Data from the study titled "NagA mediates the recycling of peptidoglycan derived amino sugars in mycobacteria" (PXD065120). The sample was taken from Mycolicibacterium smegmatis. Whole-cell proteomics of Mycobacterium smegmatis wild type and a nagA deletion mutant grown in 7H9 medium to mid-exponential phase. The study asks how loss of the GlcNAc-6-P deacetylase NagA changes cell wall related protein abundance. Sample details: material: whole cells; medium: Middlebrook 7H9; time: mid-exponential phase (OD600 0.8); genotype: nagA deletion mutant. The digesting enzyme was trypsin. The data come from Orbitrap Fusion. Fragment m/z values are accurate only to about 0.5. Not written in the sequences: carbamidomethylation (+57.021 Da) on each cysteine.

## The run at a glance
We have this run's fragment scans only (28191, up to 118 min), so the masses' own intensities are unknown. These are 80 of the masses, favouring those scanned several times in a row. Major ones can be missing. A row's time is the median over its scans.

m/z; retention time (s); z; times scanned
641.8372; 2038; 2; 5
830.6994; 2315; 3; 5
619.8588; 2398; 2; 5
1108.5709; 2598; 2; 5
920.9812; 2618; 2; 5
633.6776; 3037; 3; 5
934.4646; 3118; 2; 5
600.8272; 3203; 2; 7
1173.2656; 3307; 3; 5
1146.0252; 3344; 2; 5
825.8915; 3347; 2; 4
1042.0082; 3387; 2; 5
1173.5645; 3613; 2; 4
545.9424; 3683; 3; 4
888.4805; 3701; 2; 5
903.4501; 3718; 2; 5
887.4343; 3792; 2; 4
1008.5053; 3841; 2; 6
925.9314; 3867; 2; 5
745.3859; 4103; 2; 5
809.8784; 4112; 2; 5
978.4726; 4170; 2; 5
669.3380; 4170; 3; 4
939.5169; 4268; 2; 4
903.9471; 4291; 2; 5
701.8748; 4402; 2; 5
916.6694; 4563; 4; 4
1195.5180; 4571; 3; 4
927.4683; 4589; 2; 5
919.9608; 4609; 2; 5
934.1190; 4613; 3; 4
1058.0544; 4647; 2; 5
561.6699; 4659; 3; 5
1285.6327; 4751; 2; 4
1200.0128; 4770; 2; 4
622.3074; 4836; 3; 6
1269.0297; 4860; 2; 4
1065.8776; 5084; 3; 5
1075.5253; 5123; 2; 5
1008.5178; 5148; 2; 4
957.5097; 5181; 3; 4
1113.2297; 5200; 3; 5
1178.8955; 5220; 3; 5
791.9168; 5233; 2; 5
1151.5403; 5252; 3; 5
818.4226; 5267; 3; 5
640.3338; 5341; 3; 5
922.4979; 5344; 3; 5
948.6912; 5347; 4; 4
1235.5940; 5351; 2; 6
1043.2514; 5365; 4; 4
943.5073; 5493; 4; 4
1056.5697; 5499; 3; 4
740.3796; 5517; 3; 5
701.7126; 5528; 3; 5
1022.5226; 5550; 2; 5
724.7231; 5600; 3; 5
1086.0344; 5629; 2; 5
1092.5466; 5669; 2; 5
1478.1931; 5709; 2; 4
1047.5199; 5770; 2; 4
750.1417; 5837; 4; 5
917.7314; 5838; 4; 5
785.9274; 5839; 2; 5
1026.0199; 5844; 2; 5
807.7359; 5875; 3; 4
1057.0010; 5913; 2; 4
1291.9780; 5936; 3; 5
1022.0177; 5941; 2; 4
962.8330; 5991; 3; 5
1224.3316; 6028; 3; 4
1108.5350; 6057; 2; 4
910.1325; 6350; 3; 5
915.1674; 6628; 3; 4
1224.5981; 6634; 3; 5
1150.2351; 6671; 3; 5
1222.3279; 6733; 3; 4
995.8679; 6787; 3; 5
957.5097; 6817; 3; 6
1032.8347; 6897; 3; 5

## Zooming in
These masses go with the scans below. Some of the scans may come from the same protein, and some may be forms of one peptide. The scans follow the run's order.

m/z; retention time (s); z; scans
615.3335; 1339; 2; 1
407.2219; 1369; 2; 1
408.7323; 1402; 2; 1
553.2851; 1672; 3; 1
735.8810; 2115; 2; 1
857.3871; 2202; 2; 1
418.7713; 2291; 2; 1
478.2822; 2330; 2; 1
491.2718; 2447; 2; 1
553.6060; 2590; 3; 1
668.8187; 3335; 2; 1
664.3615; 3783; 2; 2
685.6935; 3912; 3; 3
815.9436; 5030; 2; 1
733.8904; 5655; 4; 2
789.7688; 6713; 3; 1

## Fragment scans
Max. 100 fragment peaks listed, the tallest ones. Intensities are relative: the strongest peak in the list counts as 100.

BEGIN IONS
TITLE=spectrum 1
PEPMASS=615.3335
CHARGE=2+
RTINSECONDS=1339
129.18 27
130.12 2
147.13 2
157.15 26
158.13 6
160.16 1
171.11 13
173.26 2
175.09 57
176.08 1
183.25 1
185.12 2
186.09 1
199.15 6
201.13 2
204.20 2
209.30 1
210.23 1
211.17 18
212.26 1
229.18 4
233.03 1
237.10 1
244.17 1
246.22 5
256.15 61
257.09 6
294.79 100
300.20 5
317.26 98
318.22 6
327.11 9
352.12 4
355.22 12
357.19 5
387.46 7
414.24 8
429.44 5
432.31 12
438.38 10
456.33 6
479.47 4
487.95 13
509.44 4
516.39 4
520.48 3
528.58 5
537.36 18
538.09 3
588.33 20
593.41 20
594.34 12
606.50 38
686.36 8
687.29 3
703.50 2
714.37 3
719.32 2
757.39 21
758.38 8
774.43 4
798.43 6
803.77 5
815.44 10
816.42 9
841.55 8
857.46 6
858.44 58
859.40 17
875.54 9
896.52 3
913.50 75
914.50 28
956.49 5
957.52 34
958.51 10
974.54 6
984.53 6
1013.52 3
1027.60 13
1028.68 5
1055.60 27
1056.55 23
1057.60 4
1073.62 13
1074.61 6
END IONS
Fragment assignments: 175.09 y1+, 246.22 y2+, 317.26 y3+, 432.31 y4+, 588.33 y5+, 703.50 y6+, 774.43 y7+, 875.54 y8+, 974.54 y9+, 487.95 y9++, 1073.62 y10+, 537.36 y10++, 157.15 b2+, 256.15 b3+, 355.22 b4+, 456.33 b5+, 798.43 b8+, 913.50 b9+, 984.53 b10+, 1055.60 b11+, 229.18 y2-NH3+, 300.20 y3-NH3+, 414.24 y4-H2O+, 686.36 y6-NH3+, 757.39 y7-NH3+, 857.46 y8-H2O+, 858.44 y8-NH3+, 957.52 y9-NH3+, 509.44 b6-H2O+, 896.52 b9-NH3+, 129.18 a2+, 1027.60 a11+, 438.38 b5-H2O+ or y8++, 606.50 precursor-H2O++, 687.29 y6-NH3+ isotope, 758.38 y7-NH3+ isotope, 859.40 y8-NH3+ isotope, 914.50 b9+ isotope, 958.51 y9-NH3+ isotope, 1074.61 y10+ isotope
Top candidate: GVVVTADRDAAR
Chance of being right: 99%
Other contenders: nothing close
Source protein: Phosphoribosylamine--glycine ligase (purD, I7GFT2)

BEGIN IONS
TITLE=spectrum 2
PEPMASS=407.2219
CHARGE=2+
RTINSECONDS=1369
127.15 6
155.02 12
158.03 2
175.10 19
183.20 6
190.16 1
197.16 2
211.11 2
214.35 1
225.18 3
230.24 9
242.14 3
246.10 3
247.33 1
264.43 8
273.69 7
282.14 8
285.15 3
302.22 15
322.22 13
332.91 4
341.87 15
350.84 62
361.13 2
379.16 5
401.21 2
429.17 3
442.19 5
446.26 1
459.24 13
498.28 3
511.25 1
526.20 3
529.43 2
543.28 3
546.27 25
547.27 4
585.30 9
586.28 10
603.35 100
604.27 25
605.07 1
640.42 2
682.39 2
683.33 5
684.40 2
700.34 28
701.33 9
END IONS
Fragment assignments: 175.10 y1+, 322.22 y2+, 459.24 y3+, 546.27 y4+, 273.69 y4++, 603.35 y5+, 302.22 y5++, 700.34 y6+, 350.84 y6++, 442.19 y3-NH3+, 585.30 y5-H2O+, 586.28 y5-NH3+, 682.39 y6-H2O+, 683.33 y6-NH3+, 341.87 y6-H2O++, 183.20 a2+, 547.27 y4+ isotope, 604.27 y5+ isotope, 684.40 y6-NH3+ isotope, 701.33 y6+ isotope
Top candidate: LPGSHFR
Chance of being right: 99%
Other contenders: nothing close
Source protein: Phosphoribosylamine--glycine ligase (purD, I7GFT2)

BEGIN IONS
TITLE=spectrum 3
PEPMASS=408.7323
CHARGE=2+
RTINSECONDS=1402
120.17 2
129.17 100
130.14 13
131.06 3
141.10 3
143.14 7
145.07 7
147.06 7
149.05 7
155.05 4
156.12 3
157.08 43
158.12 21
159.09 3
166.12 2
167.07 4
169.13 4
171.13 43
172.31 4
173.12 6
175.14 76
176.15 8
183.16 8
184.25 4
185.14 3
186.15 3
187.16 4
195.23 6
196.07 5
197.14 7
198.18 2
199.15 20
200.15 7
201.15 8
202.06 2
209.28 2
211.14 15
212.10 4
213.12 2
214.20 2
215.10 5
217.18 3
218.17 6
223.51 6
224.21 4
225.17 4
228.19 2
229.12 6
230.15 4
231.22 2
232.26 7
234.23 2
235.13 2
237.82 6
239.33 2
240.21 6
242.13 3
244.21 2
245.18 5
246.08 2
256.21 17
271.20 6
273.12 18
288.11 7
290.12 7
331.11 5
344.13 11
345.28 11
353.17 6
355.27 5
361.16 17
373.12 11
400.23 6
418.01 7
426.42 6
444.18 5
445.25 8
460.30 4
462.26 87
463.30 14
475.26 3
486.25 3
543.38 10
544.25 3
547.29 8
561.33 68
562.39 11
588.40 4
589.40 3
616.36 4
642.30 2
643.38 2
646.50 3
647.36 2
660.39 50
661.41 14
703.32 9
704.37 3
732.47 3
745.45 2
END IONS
Compared with scan 1, the neutral mass is about 413.20 Da lighter. Recurring here: scan 1's b2+, b3+, b4+ and y1+. Shifted by that mass: that scan's y6+ to 290.12 (y2+ here), y7+ to 361.16 (y3+ here), y8+ to 462.26 (y4+ here), y9+ to 561.33 (y5+ here), y10+ to 660.39 (y6+ here).
Fragment assignments: 175.14 y1+, 290.12 y2+, 361.16 y3+, 462.26 y4+, 561.33 y5+, 660.39 y6+, 157.08 b2+, 256.21 b3+, 355.27 b4+, 273.12 y2-NH3+, 344.13 y3-NH3+, 445.25 y4-NH3+, 543.38 y5-H2O+, 129.17 a2+, 228.19 a3+, 463.30 y4+ isotope, 562.39 y5+ isotope, 661.41 y6+ isotope
Top candidate: GVVVTADR
Chance of being right: 99%
Other contenders: nothing close
Source protein: Phosphoribosylamine--glycine ligase (purD, I7GFT2)

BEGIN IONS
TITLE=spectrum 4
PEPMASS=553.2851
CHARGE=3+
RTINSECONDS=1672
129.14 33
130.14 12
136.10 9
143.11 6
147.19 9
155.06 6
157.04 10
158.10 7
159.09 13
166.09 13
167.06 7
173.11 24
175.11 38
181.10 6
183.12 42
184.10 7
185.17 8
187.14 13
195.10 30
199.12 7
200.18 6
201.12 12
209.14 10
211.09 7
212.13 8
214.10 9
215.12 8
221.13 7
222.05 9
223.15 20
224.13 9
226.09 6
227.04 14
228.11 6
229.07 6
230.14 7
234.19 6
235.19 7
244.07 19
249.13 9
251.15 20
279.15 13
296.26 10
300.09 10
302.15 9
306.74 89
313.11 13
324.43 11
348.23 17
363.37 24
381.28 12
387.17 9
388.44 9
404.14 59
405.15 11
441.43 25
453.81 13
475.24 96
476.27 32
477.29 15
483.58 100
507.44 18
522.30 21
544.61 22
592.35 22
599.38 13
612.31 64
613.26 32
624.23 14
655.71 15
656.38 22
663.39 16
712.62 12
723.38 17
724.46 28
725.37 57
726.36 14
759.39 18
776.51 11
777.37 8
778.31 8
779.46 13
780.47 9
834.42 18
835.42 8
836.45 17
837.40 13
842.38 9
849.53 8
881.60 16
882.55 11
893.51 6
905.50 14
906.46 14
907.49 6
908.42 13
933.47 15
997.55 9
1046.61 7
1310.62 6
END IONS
Fragment assignments: 175.11 y1+, 404.14 y4+, 475.24 y5+, 612.31 y6+, 306.74 y6++, 725.37 y7+, 363.37 y7++, 881.60 y9+, 441.43 y9++, 1310.62 y14+, 655.71 y14++, 724.46 y15++, 483.58 y15+++, 211.09 b2+, 348.23 b3+, 296.26 b6++, 834.42 b9+, 933.47 b10+, 1046.61 b11+, 229.07 y2-NH3+, 183.12 a2+, 387.17 b4-H2O+ or y4-NH3+, 613.26 y6+ isotope, 726.36 y7+ isotope, 835.42 b9+ isotope, 882.55 y9+ isotope
Top candidate: PIHGADADGVLHAGTAR
Chance of being right: 99%
Other contenders: nothing close
Source protein: Phosphoribosylamine--glycine ligase (purD, I7GFT2)

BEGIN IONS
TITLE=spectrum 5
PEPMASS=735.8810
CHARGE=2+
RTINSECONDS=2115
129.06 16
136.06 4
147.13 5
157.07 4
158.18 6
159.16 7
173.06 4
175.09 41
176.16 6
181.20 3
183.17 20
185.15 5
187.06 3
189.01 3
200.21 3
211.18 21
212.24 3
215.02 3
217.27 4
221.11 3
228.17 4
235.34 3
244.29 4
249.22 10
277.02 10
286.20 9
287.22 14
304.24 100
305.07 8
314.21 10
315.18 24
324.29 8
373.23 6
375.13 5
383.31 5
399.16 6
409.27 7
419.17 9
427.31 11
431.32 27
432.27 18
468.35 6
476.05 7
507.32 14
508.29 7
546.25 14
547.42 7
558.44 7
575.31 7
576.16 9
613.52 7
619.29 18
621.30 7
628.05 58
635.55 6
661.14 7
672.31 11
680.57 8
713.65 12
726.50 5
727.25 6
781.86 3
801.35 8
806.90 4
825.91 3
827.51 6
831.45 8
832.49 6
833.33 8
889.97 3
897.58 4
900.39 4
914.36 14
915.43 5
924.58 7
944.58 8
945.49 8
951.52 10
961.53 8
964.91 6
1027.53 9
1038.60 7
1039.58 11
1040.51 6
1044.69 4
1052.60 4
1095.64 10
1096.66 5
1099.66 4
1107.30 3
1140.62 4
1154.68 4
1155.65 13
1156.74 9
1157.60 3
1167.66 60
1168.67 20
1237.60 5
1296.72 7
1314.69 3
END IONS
Fragment assignments: 175.09 y1+, 304.24 y2+, 419.17 y3+, 575.31 y4+, 1044.69 y8+, 628.05 y10++, 217.27 b2+, 314.21 b3+, 427.31 b4+, 1052.60 b9+, 1167.66 b10+, 1296.72 b11+, 158.18 y1-NH3+, 287.22 y2-NH3+, 672.31 y5-H2O+, 1027.53 y8-NH3+, 1140.62 y9-NH3+, 409.27 b4-H2O+, 286.20 a3+ or y2-H2O+, 1168.67 b10+ isotope
Top candidate: SEPLLLQDRDER
Chance of being right: 99%
Other contenders: nothing close
Source protein: Enoyl-CoA hydratase domain-containing protein 3, mitochondrial (MSMEI_1554, I7FYG3)

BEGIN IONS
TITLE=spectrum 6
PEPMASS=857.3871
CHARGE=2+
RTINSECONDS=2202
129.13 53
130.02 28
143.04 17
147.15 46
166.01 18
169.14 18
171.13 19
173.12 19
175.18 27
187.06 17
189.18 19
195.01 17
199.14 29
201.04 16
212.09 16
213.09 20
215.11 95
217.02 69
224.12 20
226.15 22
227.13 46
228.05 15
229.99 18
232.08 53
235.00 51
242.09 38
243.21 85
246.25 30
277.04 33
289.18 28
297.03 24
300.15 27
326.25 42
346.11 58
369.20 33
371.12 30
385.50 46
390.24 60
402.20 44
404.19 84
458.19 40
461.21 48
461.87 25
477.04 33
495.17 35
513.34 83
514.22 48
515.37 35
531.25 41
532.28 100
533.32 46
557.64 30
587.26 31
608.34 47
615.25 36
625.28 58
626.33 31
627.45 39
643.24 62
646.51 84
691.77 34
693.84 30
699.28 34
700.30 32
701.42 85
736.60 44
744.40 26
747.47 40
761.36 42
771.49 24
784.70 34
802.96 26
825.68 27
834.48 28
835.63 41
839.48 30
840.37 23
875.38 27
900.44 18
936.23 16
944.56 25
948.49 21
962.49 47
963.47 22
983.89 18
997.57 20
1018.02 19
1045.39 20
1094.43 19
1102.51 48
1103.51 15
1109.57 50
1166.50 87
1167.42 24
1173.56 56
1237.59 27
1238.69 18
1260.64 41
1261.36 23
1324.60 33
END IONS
Fragment assignments: 147.15 y1+, 246.25 y2+, 404.19 y4+, 646.51 y6+, 761.36 y7+, 875.38 y8+, 962.49 y9+, 1109.57 y10+, 1166.50 y11+, 1237.59 y12+, 1324.60 y13+, 736.60 y14++, 243.21 b2+, 390.24 b3+, 839.48 b8+, 129.13 y1-H2O+, 300.15 y3-NH3+, 744.40 y7-NH3+, 587.26 b6-H2O+, 215.11 a2+, 963.47 y9+ isotope, 1167.42 y11+ isotope, 1238.69 y12+ isotope
Top candidate: LEM(+15.99)SAGM(+15.99)SNDLESAVK
Chance of being right: 99%
Other contenders: nothing close
Source protein: Pyridoxal phosphate homeostasis protein (MSMEG_4220, A0R009)

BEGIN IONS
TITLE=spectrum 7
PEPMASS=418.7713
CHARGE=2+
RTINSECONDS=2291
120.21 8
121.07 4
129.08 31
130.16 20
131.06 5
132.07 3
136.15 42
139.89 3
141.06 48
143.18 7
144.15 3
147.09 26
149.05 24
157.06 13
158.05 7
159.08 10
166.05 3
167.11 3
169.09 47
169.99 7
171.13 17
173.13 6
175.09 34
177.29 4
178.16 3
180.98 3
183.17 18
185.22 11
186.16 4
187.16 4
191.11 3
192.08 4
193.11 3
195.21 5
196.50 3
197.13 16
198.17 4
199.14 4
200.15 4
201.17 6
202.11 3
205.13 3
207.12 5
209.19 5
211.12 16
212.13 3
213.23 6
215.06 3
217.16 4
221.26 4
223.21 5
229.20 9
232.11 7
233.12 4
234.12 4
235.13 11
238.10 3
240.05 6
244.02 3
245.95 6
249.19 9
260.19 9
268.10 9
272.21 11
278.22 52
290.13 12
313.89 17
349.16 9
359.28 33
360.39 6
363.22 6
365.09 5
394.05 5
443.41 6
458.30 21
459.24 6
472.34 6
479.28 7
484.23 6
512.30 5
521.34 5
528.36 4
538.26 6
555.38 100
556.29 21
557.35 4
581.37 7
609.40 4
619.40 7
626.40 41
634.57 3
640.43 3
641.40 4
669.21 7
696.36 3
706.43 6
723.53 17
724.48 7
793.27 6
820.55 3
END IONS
Fragment assignments: 175.09 y1+, 359.28 y3+, 458.30 y4+, 555.38 y5+, 278.22 y5++, 626.40 y6+, 313.89 y6++, 723.53 y7+, 211.12 b2+, 157.06 y1-H2O+, 609.40 y6-NH3+, 706.43 y7-NH3+, 183.17 a2+, 360.39 y3+ isotope, 459.24 y4+ isotope, 556.29 y5+ isotope, 724.48 y7+ isotope
Top candidate: LPAPVIAR
Chance of being right: 99%
Other contenders: nothing close
Source protein: Enoyl-CoA hydratase domain-containing protein 3, mitochondrial (MSMEI_1554, I7FYG3)

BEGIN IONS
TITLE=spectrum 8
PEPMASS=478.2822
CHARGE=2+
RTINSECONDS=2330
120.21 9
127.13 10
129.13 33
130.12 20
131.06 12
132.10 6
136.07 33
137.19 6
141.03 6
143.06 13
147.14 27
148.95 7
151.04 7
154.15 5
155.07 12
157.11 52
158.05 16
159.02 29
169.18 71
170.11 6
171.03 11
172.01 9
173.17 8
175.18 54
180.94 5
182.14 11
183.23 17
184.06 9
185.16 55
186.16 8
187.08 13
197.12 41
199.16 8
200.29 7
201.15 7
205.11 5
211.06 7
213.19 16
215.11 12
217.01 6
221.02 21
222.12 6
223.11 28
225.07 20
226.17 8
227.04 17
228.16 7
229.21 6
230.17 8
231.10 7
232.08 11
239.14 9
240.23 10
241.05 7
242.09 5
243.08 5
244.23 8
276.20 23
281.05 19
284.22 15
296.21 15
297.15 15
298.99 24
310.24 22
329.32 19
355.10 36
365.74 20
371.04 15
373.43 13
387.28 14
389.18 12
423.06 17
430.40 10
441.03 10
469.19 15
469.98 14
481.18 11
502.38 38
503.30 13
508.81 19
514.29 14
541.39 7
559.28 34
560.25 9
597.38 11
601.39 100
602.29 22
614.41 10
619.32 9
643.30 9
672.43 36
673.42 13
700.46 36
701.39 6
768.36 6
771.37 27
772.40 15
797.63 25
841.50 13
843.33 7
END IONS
Fragment assignments: 175.18 y1+, 389.18 y3+, 502.38 y4+, 601.39 y5+, 700.46 y6+, 797.63 y7+, 159.02 b2+, 355.10 b4+, 157.11 y1-H2O+, 141.03 b2-H2O+, 503.30 y4+ isotope, 602.29 y5+ isotope, 701.39 y6+ isotope
Top candidate: GTPVVLVDR
Chance of being right: 99%
Other contenders: nothing close
Source protein: Rhamnose catabolism operon transcriptional regulator (MSMEG_0592, A0QQ15)

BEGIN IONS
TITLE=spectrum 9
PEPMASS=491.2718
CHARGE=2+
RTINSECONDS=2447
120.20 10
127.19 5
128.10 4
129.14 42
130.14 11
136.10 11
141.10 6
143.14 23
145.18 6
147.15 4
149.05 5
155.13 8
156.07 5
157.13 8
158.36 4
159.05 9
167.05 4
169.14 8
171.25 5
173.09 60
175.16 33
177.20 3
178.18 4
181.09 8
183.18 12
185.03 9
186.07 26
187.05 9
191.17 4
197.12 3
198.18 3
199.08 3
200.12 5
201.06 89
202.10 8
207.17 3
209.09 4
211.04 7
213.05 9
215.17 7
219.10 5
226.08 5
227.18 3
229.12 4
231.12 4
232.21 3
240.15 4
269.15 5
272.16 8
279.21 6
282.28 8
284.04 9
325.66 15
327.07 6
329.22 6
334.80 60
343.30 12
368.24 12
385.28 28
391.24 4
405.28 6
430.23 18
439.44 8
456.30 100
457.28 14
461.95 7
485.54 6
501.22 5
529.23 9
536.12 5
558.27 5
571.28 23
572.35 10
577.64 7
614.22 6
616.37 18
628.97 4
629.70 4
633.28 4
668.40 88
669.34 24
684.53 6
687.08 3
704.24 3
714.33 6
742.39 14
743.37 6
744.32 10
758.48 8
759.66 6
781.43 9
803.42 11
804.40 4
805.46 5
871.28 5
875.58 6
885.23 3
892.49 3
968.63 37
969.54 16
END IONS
Fragment assignments: 175.16 y1+, 385.28 y3+, 456.30 y4+, 571.28 y5+, 668.40 y6+, 334.80 y6++, 781.43 y7+, 201.06 b2+, 157.13 y1-H2O+, 368.24 y3-NH3+, 892.49 y8-H2O+, 183.18 b2-H2O+, 173.09 a2+, 457.28 y4+ isotope, 572.35 y5+ isotope, 669.34 y6+ isotope
Top candidate: AELPDAPIR
Chance of being right: 99%
Other contenders: nothing close
Source protein: Pyridoxal phosphate homeostasis protein (MSMEG_4220, A0R009)

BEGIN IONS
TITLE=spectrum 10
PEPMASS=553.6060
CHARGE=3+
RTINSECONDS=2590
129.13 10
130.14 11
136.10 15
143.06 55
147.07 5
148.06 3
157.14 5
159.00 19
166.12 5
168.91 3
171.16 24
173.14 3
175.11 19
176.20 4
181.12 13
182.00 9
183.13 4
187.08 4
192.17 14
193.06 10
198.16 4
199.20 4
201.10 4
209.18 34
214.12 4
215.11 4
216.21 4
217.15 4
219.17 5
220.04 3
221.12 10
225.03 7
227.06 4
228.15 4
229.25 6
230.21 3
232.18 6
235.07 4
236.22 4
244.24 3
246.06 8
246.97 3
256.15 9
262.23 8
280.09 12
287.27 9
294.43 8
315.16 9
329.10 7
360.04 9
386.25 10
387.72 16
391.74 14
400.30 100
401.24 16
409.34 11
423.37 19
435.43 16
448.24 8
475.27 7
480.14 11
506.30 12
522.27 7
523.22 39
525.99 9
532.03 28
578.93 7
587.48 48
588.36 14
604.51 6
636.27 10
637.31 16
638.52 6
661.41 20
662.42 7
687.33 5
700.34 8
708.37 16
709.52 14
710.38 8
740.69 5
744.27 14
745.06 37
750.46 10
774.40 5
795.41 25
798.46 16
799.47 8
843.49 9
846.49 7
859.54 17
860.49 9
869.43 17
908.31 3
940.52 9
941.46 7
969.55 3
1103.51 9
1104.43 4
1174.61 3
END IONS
Fragment assignments: 175.11 y1+, 246.06 y2+, 475.27 y4+, 661.41 y6+, 798.46 y7+, 869.43 y8+, 435.43 y8++, 940.52 y9+, 1103.51 y10+, 1174.61 y11+, 587.48 y11++, 745.06 y14++, 171.16 b2+, 157.14 y1-H2O+, 843.49 b9-H2O+, 143.06 a2+, 214.12 a3+, 136.10 immonium Y, 159.00 immonium W, 662.42 y6+ isotope, 799.47 y7+ isotope, 1104.43 y10+ isotope
Top candidate: AVAGWAYAAHSVDNAR
Chance of being right: 99%
Other contenders: nothing close
Source protein: Pyridoxal phosphate homeostasis protein (MSMEG_4220, A0R009)

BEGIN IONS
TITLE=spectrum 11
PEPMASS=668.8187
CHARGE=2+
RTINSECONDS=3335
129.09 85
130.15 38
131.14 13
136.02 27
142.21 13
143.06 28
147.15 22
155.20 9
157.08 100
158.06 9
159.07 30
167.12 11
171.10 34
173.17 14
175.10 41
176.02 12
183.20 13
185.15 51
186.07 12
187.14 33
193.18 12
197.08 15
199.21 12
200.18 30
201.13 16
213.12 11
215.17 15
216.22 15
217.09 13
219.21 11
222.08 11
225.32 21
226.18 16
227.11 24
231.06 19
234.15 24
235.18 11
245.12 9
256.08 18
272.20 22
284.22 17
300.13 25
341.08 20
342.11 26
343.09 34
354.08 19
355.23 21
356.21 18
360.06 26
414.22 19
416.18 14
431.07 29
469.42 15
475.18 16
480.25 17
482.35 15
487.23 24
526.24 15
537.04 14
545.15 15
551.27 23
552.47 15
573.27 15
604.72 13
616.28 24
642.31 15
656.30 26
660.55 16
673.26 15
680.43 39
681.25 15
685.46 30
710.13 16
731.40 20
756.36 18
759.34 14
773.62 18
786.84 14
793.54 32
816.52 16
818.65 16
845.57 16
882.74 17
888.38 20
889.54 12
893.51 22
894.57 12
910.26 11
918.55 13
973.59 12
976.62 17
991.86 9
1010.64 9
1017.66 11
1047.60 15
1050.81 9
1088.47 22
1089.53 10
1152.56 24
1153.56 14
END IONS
Fragment assignments: 147.15 y1+, 234.15 y2+, 480.25 y4+, 551.27 y5+, 680.43 y6+, 793.54 y7+, 1152.56 y10+, 185.15 b2+, 300.13 b3+, 129.09 y1-H2O+, 167.12 b2-H2O+, 526.24 b5-H2O+, 157.08 a2+, 272.20 a3+, 681.25 y6+ isotope, 1153.56 y10+ isotope
Top candidate: ALDDEIEAM(+15.99)VSK
Chance of being right: 99%
Other contenders: nothing close
Source protein: Enoyl-CoA hydratase domain-containing protein 3, mitochondrial (MSMEI_1554, I7FYG3)

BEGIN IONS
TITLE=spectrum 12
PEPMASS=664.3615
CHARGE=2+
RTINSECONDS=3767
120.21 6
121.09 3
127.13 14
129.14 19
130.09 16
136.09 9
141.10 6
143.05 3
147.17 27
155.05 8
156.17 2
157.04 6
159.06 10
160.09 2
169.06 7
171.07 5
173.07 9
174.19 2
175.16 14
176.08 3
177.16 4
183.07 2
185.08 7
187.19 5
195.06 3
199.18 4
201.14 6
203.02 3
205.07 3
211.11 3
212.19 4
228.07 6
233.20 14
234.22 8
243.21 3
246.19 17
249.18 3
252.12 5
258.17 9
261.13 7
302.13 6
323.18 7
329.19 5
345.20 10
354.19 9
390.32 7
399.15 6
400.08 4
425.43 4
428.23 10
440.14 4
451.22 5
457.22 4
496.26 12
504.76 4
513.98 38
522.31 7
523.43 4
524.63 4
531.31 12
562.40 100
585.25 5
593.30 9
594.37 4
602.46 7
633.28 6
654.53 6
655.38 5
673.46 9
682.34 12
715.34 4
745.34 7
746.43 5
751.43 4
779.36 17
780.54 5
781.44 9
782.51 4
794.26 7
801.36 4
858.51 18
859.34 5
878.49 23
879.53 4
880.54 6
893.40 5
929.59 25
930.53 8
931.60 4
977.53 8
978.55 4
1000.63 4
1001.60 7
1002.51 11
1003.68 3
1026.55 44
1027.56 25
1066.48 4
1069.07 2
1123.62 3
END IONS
Fragment assignments: 147.17 y1+, 246.19 y2+, 345.20 y3+, 531.31 y4+, 602.46 y5+, 673.46 y6+, 858.51 y8+, 929.59 y9+, 1026.55 y10+, 513.98 y10++, 1123.62 y11+, 562.40 y11++, 205.07 b2+, 302.13 b3+, 399.15 b4+, 129.14 y1-H2O+, 187.19 b2-H2O+, 779.36 b9-H2O+, 177.16 a2+, 159.06 immonium W, 780.54 b9-H2O+ isotope, 859.34 y8+ isotope, 930.53 y9+ isotope, 1027.56 y10+ isotope
Top candidate: FGPPAGQAAWVVK
Chance of being right: 99%
Other contenders: nothing close
Source protein: Phosphoribosylamine--glycine ligase (purD, I7GFT2)

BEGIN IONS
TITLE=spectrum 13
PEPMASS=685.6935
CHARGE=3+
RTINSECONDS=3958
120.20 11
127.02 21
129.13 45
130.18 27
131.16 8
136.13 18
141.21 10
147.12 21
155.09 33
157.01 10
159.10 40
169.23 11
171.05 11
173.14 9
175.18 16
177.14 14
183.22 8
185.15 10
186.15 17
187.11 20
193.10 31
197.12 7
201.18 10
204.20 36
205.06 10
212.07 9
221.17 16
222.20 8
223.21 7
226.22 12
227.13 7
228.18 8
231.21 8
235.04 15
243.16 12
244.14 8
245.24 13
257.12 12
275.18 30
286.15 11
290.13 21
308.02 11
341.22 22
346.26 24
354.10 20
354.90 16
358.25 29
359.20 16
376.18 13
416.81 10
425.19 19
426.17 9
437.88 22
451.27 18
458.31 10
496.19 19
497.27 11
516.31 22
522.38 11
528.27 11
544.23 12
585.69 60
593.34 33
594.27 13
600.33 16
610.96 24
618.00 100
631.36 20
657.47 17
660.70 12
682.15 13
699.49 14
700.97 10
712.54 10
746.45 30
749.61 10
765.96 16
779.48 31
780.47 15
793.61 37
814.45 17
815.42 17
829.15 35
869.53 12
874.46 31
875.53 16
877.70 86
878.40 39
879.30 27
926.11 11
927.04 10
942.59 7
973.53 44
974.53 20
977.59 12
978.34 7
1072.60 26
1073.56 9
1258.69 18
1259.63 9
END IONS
Relative to scan 12, the neutral mass is about 727.35 Da heavier. Shared peaks include that scan's y1+. Moved by the same mass, divided by the ion's charge: scan 12's y2+ to 973.53 (y10+ here), y3+ to 1072.60 (y11+ here), y4+ to 1258.69 (y12+ here), y10++ to 877.70 (y18++ here), y11++ to 926.11 (y19++ here).
Fragment assignments: 147.12 y1+, 204.20 y2+, 275.18 y3+, 346.26 y4+, 516.31 y6+, 631.36 y7+, 746.45 y8+, 874.46 y9+, 973.53 y10+, 1072.60 y11+, 1258.69 y12+, 700.97 y14++, 793.61 y16++, 829.15 y17++, 877.70 y18++, 585.69 y18+++, 926.11 y19++, 618.00 y19+++, 129.13 y1-H2O+, 186.15 y2-H2O+, 257.12 y3-H2O+, 779.48 b9-H2O+, 177.14 a2+, 187.11 b2-H2O+ or y2-NH3+, 159.10 immonium W, 780.47 b9-H2O+ isotope, 875.53 y9+ isotope, 974.53 y10+ isotope, 1073.56 y11+ isotope, 1259.63 y12+ isotope
Top candidate: FGPPAGQAAWVVKDDGLAAGK
Chance of being right: 99%
Other contenders: nothing close
Source protein: Phosphoribosylamine--glycine ligase (purD, I7GFT2)

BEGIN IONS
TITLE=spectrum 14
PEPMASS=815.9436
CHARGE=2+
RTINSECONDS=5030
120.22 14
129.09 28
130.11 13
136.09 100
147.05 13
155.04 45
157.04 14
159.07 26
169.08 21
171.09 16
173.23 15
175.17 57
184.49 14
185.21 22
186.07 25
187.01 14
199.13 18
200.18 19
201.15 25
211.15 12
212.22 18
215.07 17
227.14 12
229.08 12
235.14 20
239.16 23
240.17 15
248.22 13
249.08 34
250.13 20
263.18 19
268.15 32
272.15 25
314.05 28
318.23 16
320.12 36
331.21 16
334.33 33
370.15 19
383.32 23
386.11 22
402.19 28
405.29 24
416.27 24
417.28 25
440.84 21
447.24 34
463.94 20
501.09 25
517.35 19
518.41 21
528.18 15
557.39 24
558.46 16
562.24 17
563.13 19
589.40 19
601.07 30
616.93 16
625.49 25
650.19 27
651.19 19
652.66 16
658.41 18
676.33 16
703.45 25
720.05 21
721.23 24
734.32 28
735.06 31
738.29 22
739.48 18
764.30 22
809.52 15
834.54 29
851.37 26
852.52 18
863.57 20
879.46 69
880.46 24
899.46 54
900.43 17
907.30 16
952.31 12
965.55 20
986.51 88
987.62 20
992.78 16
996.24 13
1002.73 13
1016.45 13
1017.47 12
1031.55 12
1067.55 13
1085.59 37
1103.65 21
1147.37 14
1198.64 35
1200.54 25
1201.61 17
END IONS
Fragment assignments: 175.17 y1+, 402.19 y3+, 517.35 y4+, 703.45 y6+, 899.46 y8+, 986.51 y9+, 1085.59 y10+, 1198.64 y11+, 263.18 b2+, 320.12 b3+, 272.15 y2-NH3+, 1067.55 y10-H2O+, 235.14 a2+, 405.29 a4+, 518.41 a5+, 136.09 immonium Y, 900.43 y8+ isotope, 987.62 y9+ isotope
Top candidate: VYGLLVSPVGEDLNR
Chance of being right: 99%
Other contenders: nothing close
Source protein: Rhamnose catabolism operon transcriptional regulator (MSMEG_0592, A0QQ15)

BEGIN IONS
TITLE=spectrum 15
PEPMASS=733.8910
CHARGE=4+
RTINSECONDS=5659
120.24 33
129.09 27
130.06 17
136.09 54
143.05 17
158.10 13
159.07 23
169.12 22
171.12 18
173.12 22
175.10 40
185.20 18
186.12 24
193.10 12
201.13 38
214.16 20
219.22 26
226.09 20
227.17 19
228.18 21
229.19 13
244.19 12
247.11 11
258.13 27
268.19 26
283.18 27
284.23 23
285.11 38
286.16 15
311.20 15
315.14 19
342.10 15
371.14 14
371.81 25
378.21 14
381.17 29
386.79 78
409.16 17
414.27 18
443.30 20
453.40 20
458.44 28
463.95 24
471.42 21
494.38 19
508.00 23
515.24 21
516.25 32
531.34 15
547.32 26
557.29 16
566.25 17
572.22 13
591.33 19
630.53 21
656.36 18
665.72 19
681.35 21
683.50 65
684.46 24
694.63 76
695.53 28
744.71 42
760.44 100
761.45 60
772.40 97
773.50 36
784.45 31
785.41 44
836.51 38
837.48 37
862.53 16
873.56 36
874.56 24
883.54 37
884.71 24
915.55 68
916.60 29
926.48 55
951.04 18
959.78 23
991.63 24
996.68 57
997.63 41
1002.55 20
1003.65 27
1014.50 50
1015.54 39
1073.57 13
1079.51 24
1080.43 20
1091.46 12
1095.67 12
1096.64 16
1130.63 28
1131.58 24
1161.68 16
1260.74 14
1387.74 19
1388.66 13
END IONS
Fragment assignments: 175.10 y1+, 516.25 y5+, 760.44 y7+, 873.56 y8+, 1002.55 y9+, 1073.57 y10+, 1130.63 y11+, 1387.74 y14+, 694.63 y14++, 836.51 y17++, 959.78 y19++, 171.12 b2+, 414.27 b4+, 656.36 b6+, 784.45 b8+, 915.55 b9+, 458.44 b9++, 1014.50 b10+, 508.00 b10++, 1161.68 b11+, 1260.74 b12+, 158.10 y1-NH3+, 285.11 y2-H2O+, 258.13 a3+, 120.24 immonium F, 761.45 y7+ isotope, 874.56 y8+ isotope, 916.60 b9+ isotope, 1015.54 b10+ isotope, 1131.58 y11+ isotope, 1388.66 y14+ isotope
Top candidate: VADKIEAGMVFVNAVGAEGAELPFGGVKR at M+1
Chance of being right: 90%
Other contenders: nothing close
Source protein: [NADP+] succinate-semialdehyde dehydrogenase (MSMEG_6452, A0R678)

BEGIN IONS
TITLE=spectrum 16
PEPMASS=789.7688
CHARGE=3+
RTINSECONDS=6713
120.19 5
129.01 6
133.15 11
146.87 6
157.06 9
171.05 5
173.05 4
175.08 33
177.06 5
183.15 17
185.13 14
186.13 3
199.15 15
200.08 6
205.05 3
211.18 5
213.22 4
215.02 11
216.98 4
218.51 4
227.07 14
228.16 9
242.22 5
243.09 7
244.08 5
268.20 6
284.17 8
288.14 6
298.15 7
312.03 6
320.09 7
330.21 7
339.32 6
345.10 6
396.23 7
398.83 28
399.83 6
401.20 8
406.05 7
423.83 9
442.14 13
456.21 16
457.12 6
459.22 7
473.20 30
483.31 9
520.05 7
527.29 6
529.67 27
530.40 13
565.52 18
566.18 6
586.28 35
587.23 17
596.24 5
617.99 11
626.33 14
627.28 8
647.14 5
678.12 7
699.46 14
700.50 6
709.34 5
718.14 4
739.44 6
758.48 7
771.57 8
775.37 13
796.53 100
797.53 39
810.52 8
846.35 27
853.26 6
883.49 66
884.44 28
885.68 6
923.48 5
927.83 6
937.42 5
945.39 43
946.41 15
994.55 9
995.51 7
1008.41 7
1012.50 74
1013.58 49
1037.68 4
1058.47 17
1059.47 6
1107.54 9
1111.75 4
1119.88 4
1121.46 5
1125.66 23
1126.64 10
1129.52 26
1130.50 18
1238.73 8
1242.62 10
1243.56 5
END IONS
Fragment assignments: 175.08 y1+, 288.14 y2+, 401.20 y3+, 586.28 y5+, 699.46 y6+, 796.53 y7+, 398.83 y7++, 883.49 y8+, 442.14 y8++, 1012.50 y9+, 1125.66 y10+, 1238.73 y11+, 205.05 b2+, 320.09 b3+, 647.14 b6+, 775.37 b7+, 846.35 b8+, 423.83 b8++, 945.39 b9+, 473.20 b9++, 1058.47 b10+, 1129.52 b11+, 565.52 b11++, 1242.62 b12+, 157.06 y1-H2O+, 994.55 y9-H2O+, 1107.54 y10-H2O+, 177.06 a2+, 587.23 y5+ isotope, 700.50 y6+ isotope, 797.53 y7+ isotope, 884.44 y8+ isotope, 946.41 b9+ isotope, 1013.58 y9+ isotope, 1059.47 b10+ isotope, 1126.64 y10+ isotope, 1130.50 b11+ isotope, 1243.56 b12+ isotope
Top candidate: FGDPETQAVLALLESPLGQLLR
Chance of being right: 99%
Other contenders: nothing close
Source protein: Phosphoribosylamine--glycine ligase (purD, I7GFT2)

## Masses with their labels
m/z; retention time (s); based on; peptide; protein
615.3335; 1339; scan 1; GVVVTADRDAAR; purD
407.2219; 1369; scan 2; LPGSHFR; purD
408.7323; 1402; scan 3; GVVVTADR; purD
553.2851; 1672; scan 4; PIHGADADGVLHAGTAR; purD
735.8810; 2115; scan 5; SEPLLLQDRDER; Enoyl-CoA hydratase domain-containing protein 3, mitochondrial (I7FYG3)
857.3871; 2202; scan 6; LEM(+15.99)SAGM(+15.99)SNDLESAVK; Pyridoxal phosphate homeostasis protein (A0R009)
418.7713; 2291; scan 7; LPAPVIAR; Enoyl-CoA hydratase domain-containing protein 3, mitochondrial (I7FYG3)
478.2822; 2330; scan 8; GTPVVLVDR; Rhamnose catabolism operon transcriptional regulator (A0QQ15)
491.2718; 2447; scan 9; AELPDAPIR; Pyridoxal phosphate homeostasis protein (A0R009)
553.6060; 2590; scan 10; AVAGWAYAAHSVDNAR; Pyridoxal phosphate homeostasis protein (A0R009)
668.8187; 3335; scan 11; ALDDEIEAM(+15.99)VSK; Enoyl-CoA hydratase domain-containing protein 3, mitochondrial (I7FYG3)
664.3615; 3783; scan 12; FGPPAGQAAWVVK; purD
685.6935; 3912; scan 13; FGPPAGQAAWVVKDDGLAAGK; purD
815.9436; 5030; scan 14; VYGLLVSPVGEDLNR; Rhamnose catabolism operon transcriptional regulator (A0QQ15)
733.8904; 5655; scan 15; VADKIEAGMVFVNAVGAEGAELPFGGVKR at M+1; [NADP+] succinate-semialdehyde dehydrogenase (A0R678)
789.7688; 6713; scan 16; FGDPETQAVLALLESPLGQLLR; purD

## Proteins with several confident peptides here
- Scans 1, 2, 3, 4, 12, 13 and 16: 7 peptides of Phosphoribosylamine--glycine ligase (purD, I7GFT2). These scans cover residues 136-168, 287-308, 347-363 and 402-408 of its 422 residues.
- Scans 5, 7 and 11: 3 peptides of Enoyl-CoA hydratase domain-containing protein 3, mitochondrial (MSMEI_1554, I7FYG3). These scans cover residues 2-13, 97-104 and 187-198 of its 265 residues.
- Scans 6, 9 and 10: 3 peptides of Pyridoxal phosphate homeostasis protein (MSMEG_4220, A0R009). These scans cover residues 93-101, 115-130 and 227-242 of its 291 residues.
- Scans 8 and 14: 2 peptides of Rhamnose catabolism operon transcriptional regulator (MSMEG_0592, A0QQ15). These scans cover residues 116-130 and 138-146 of its 333 residues.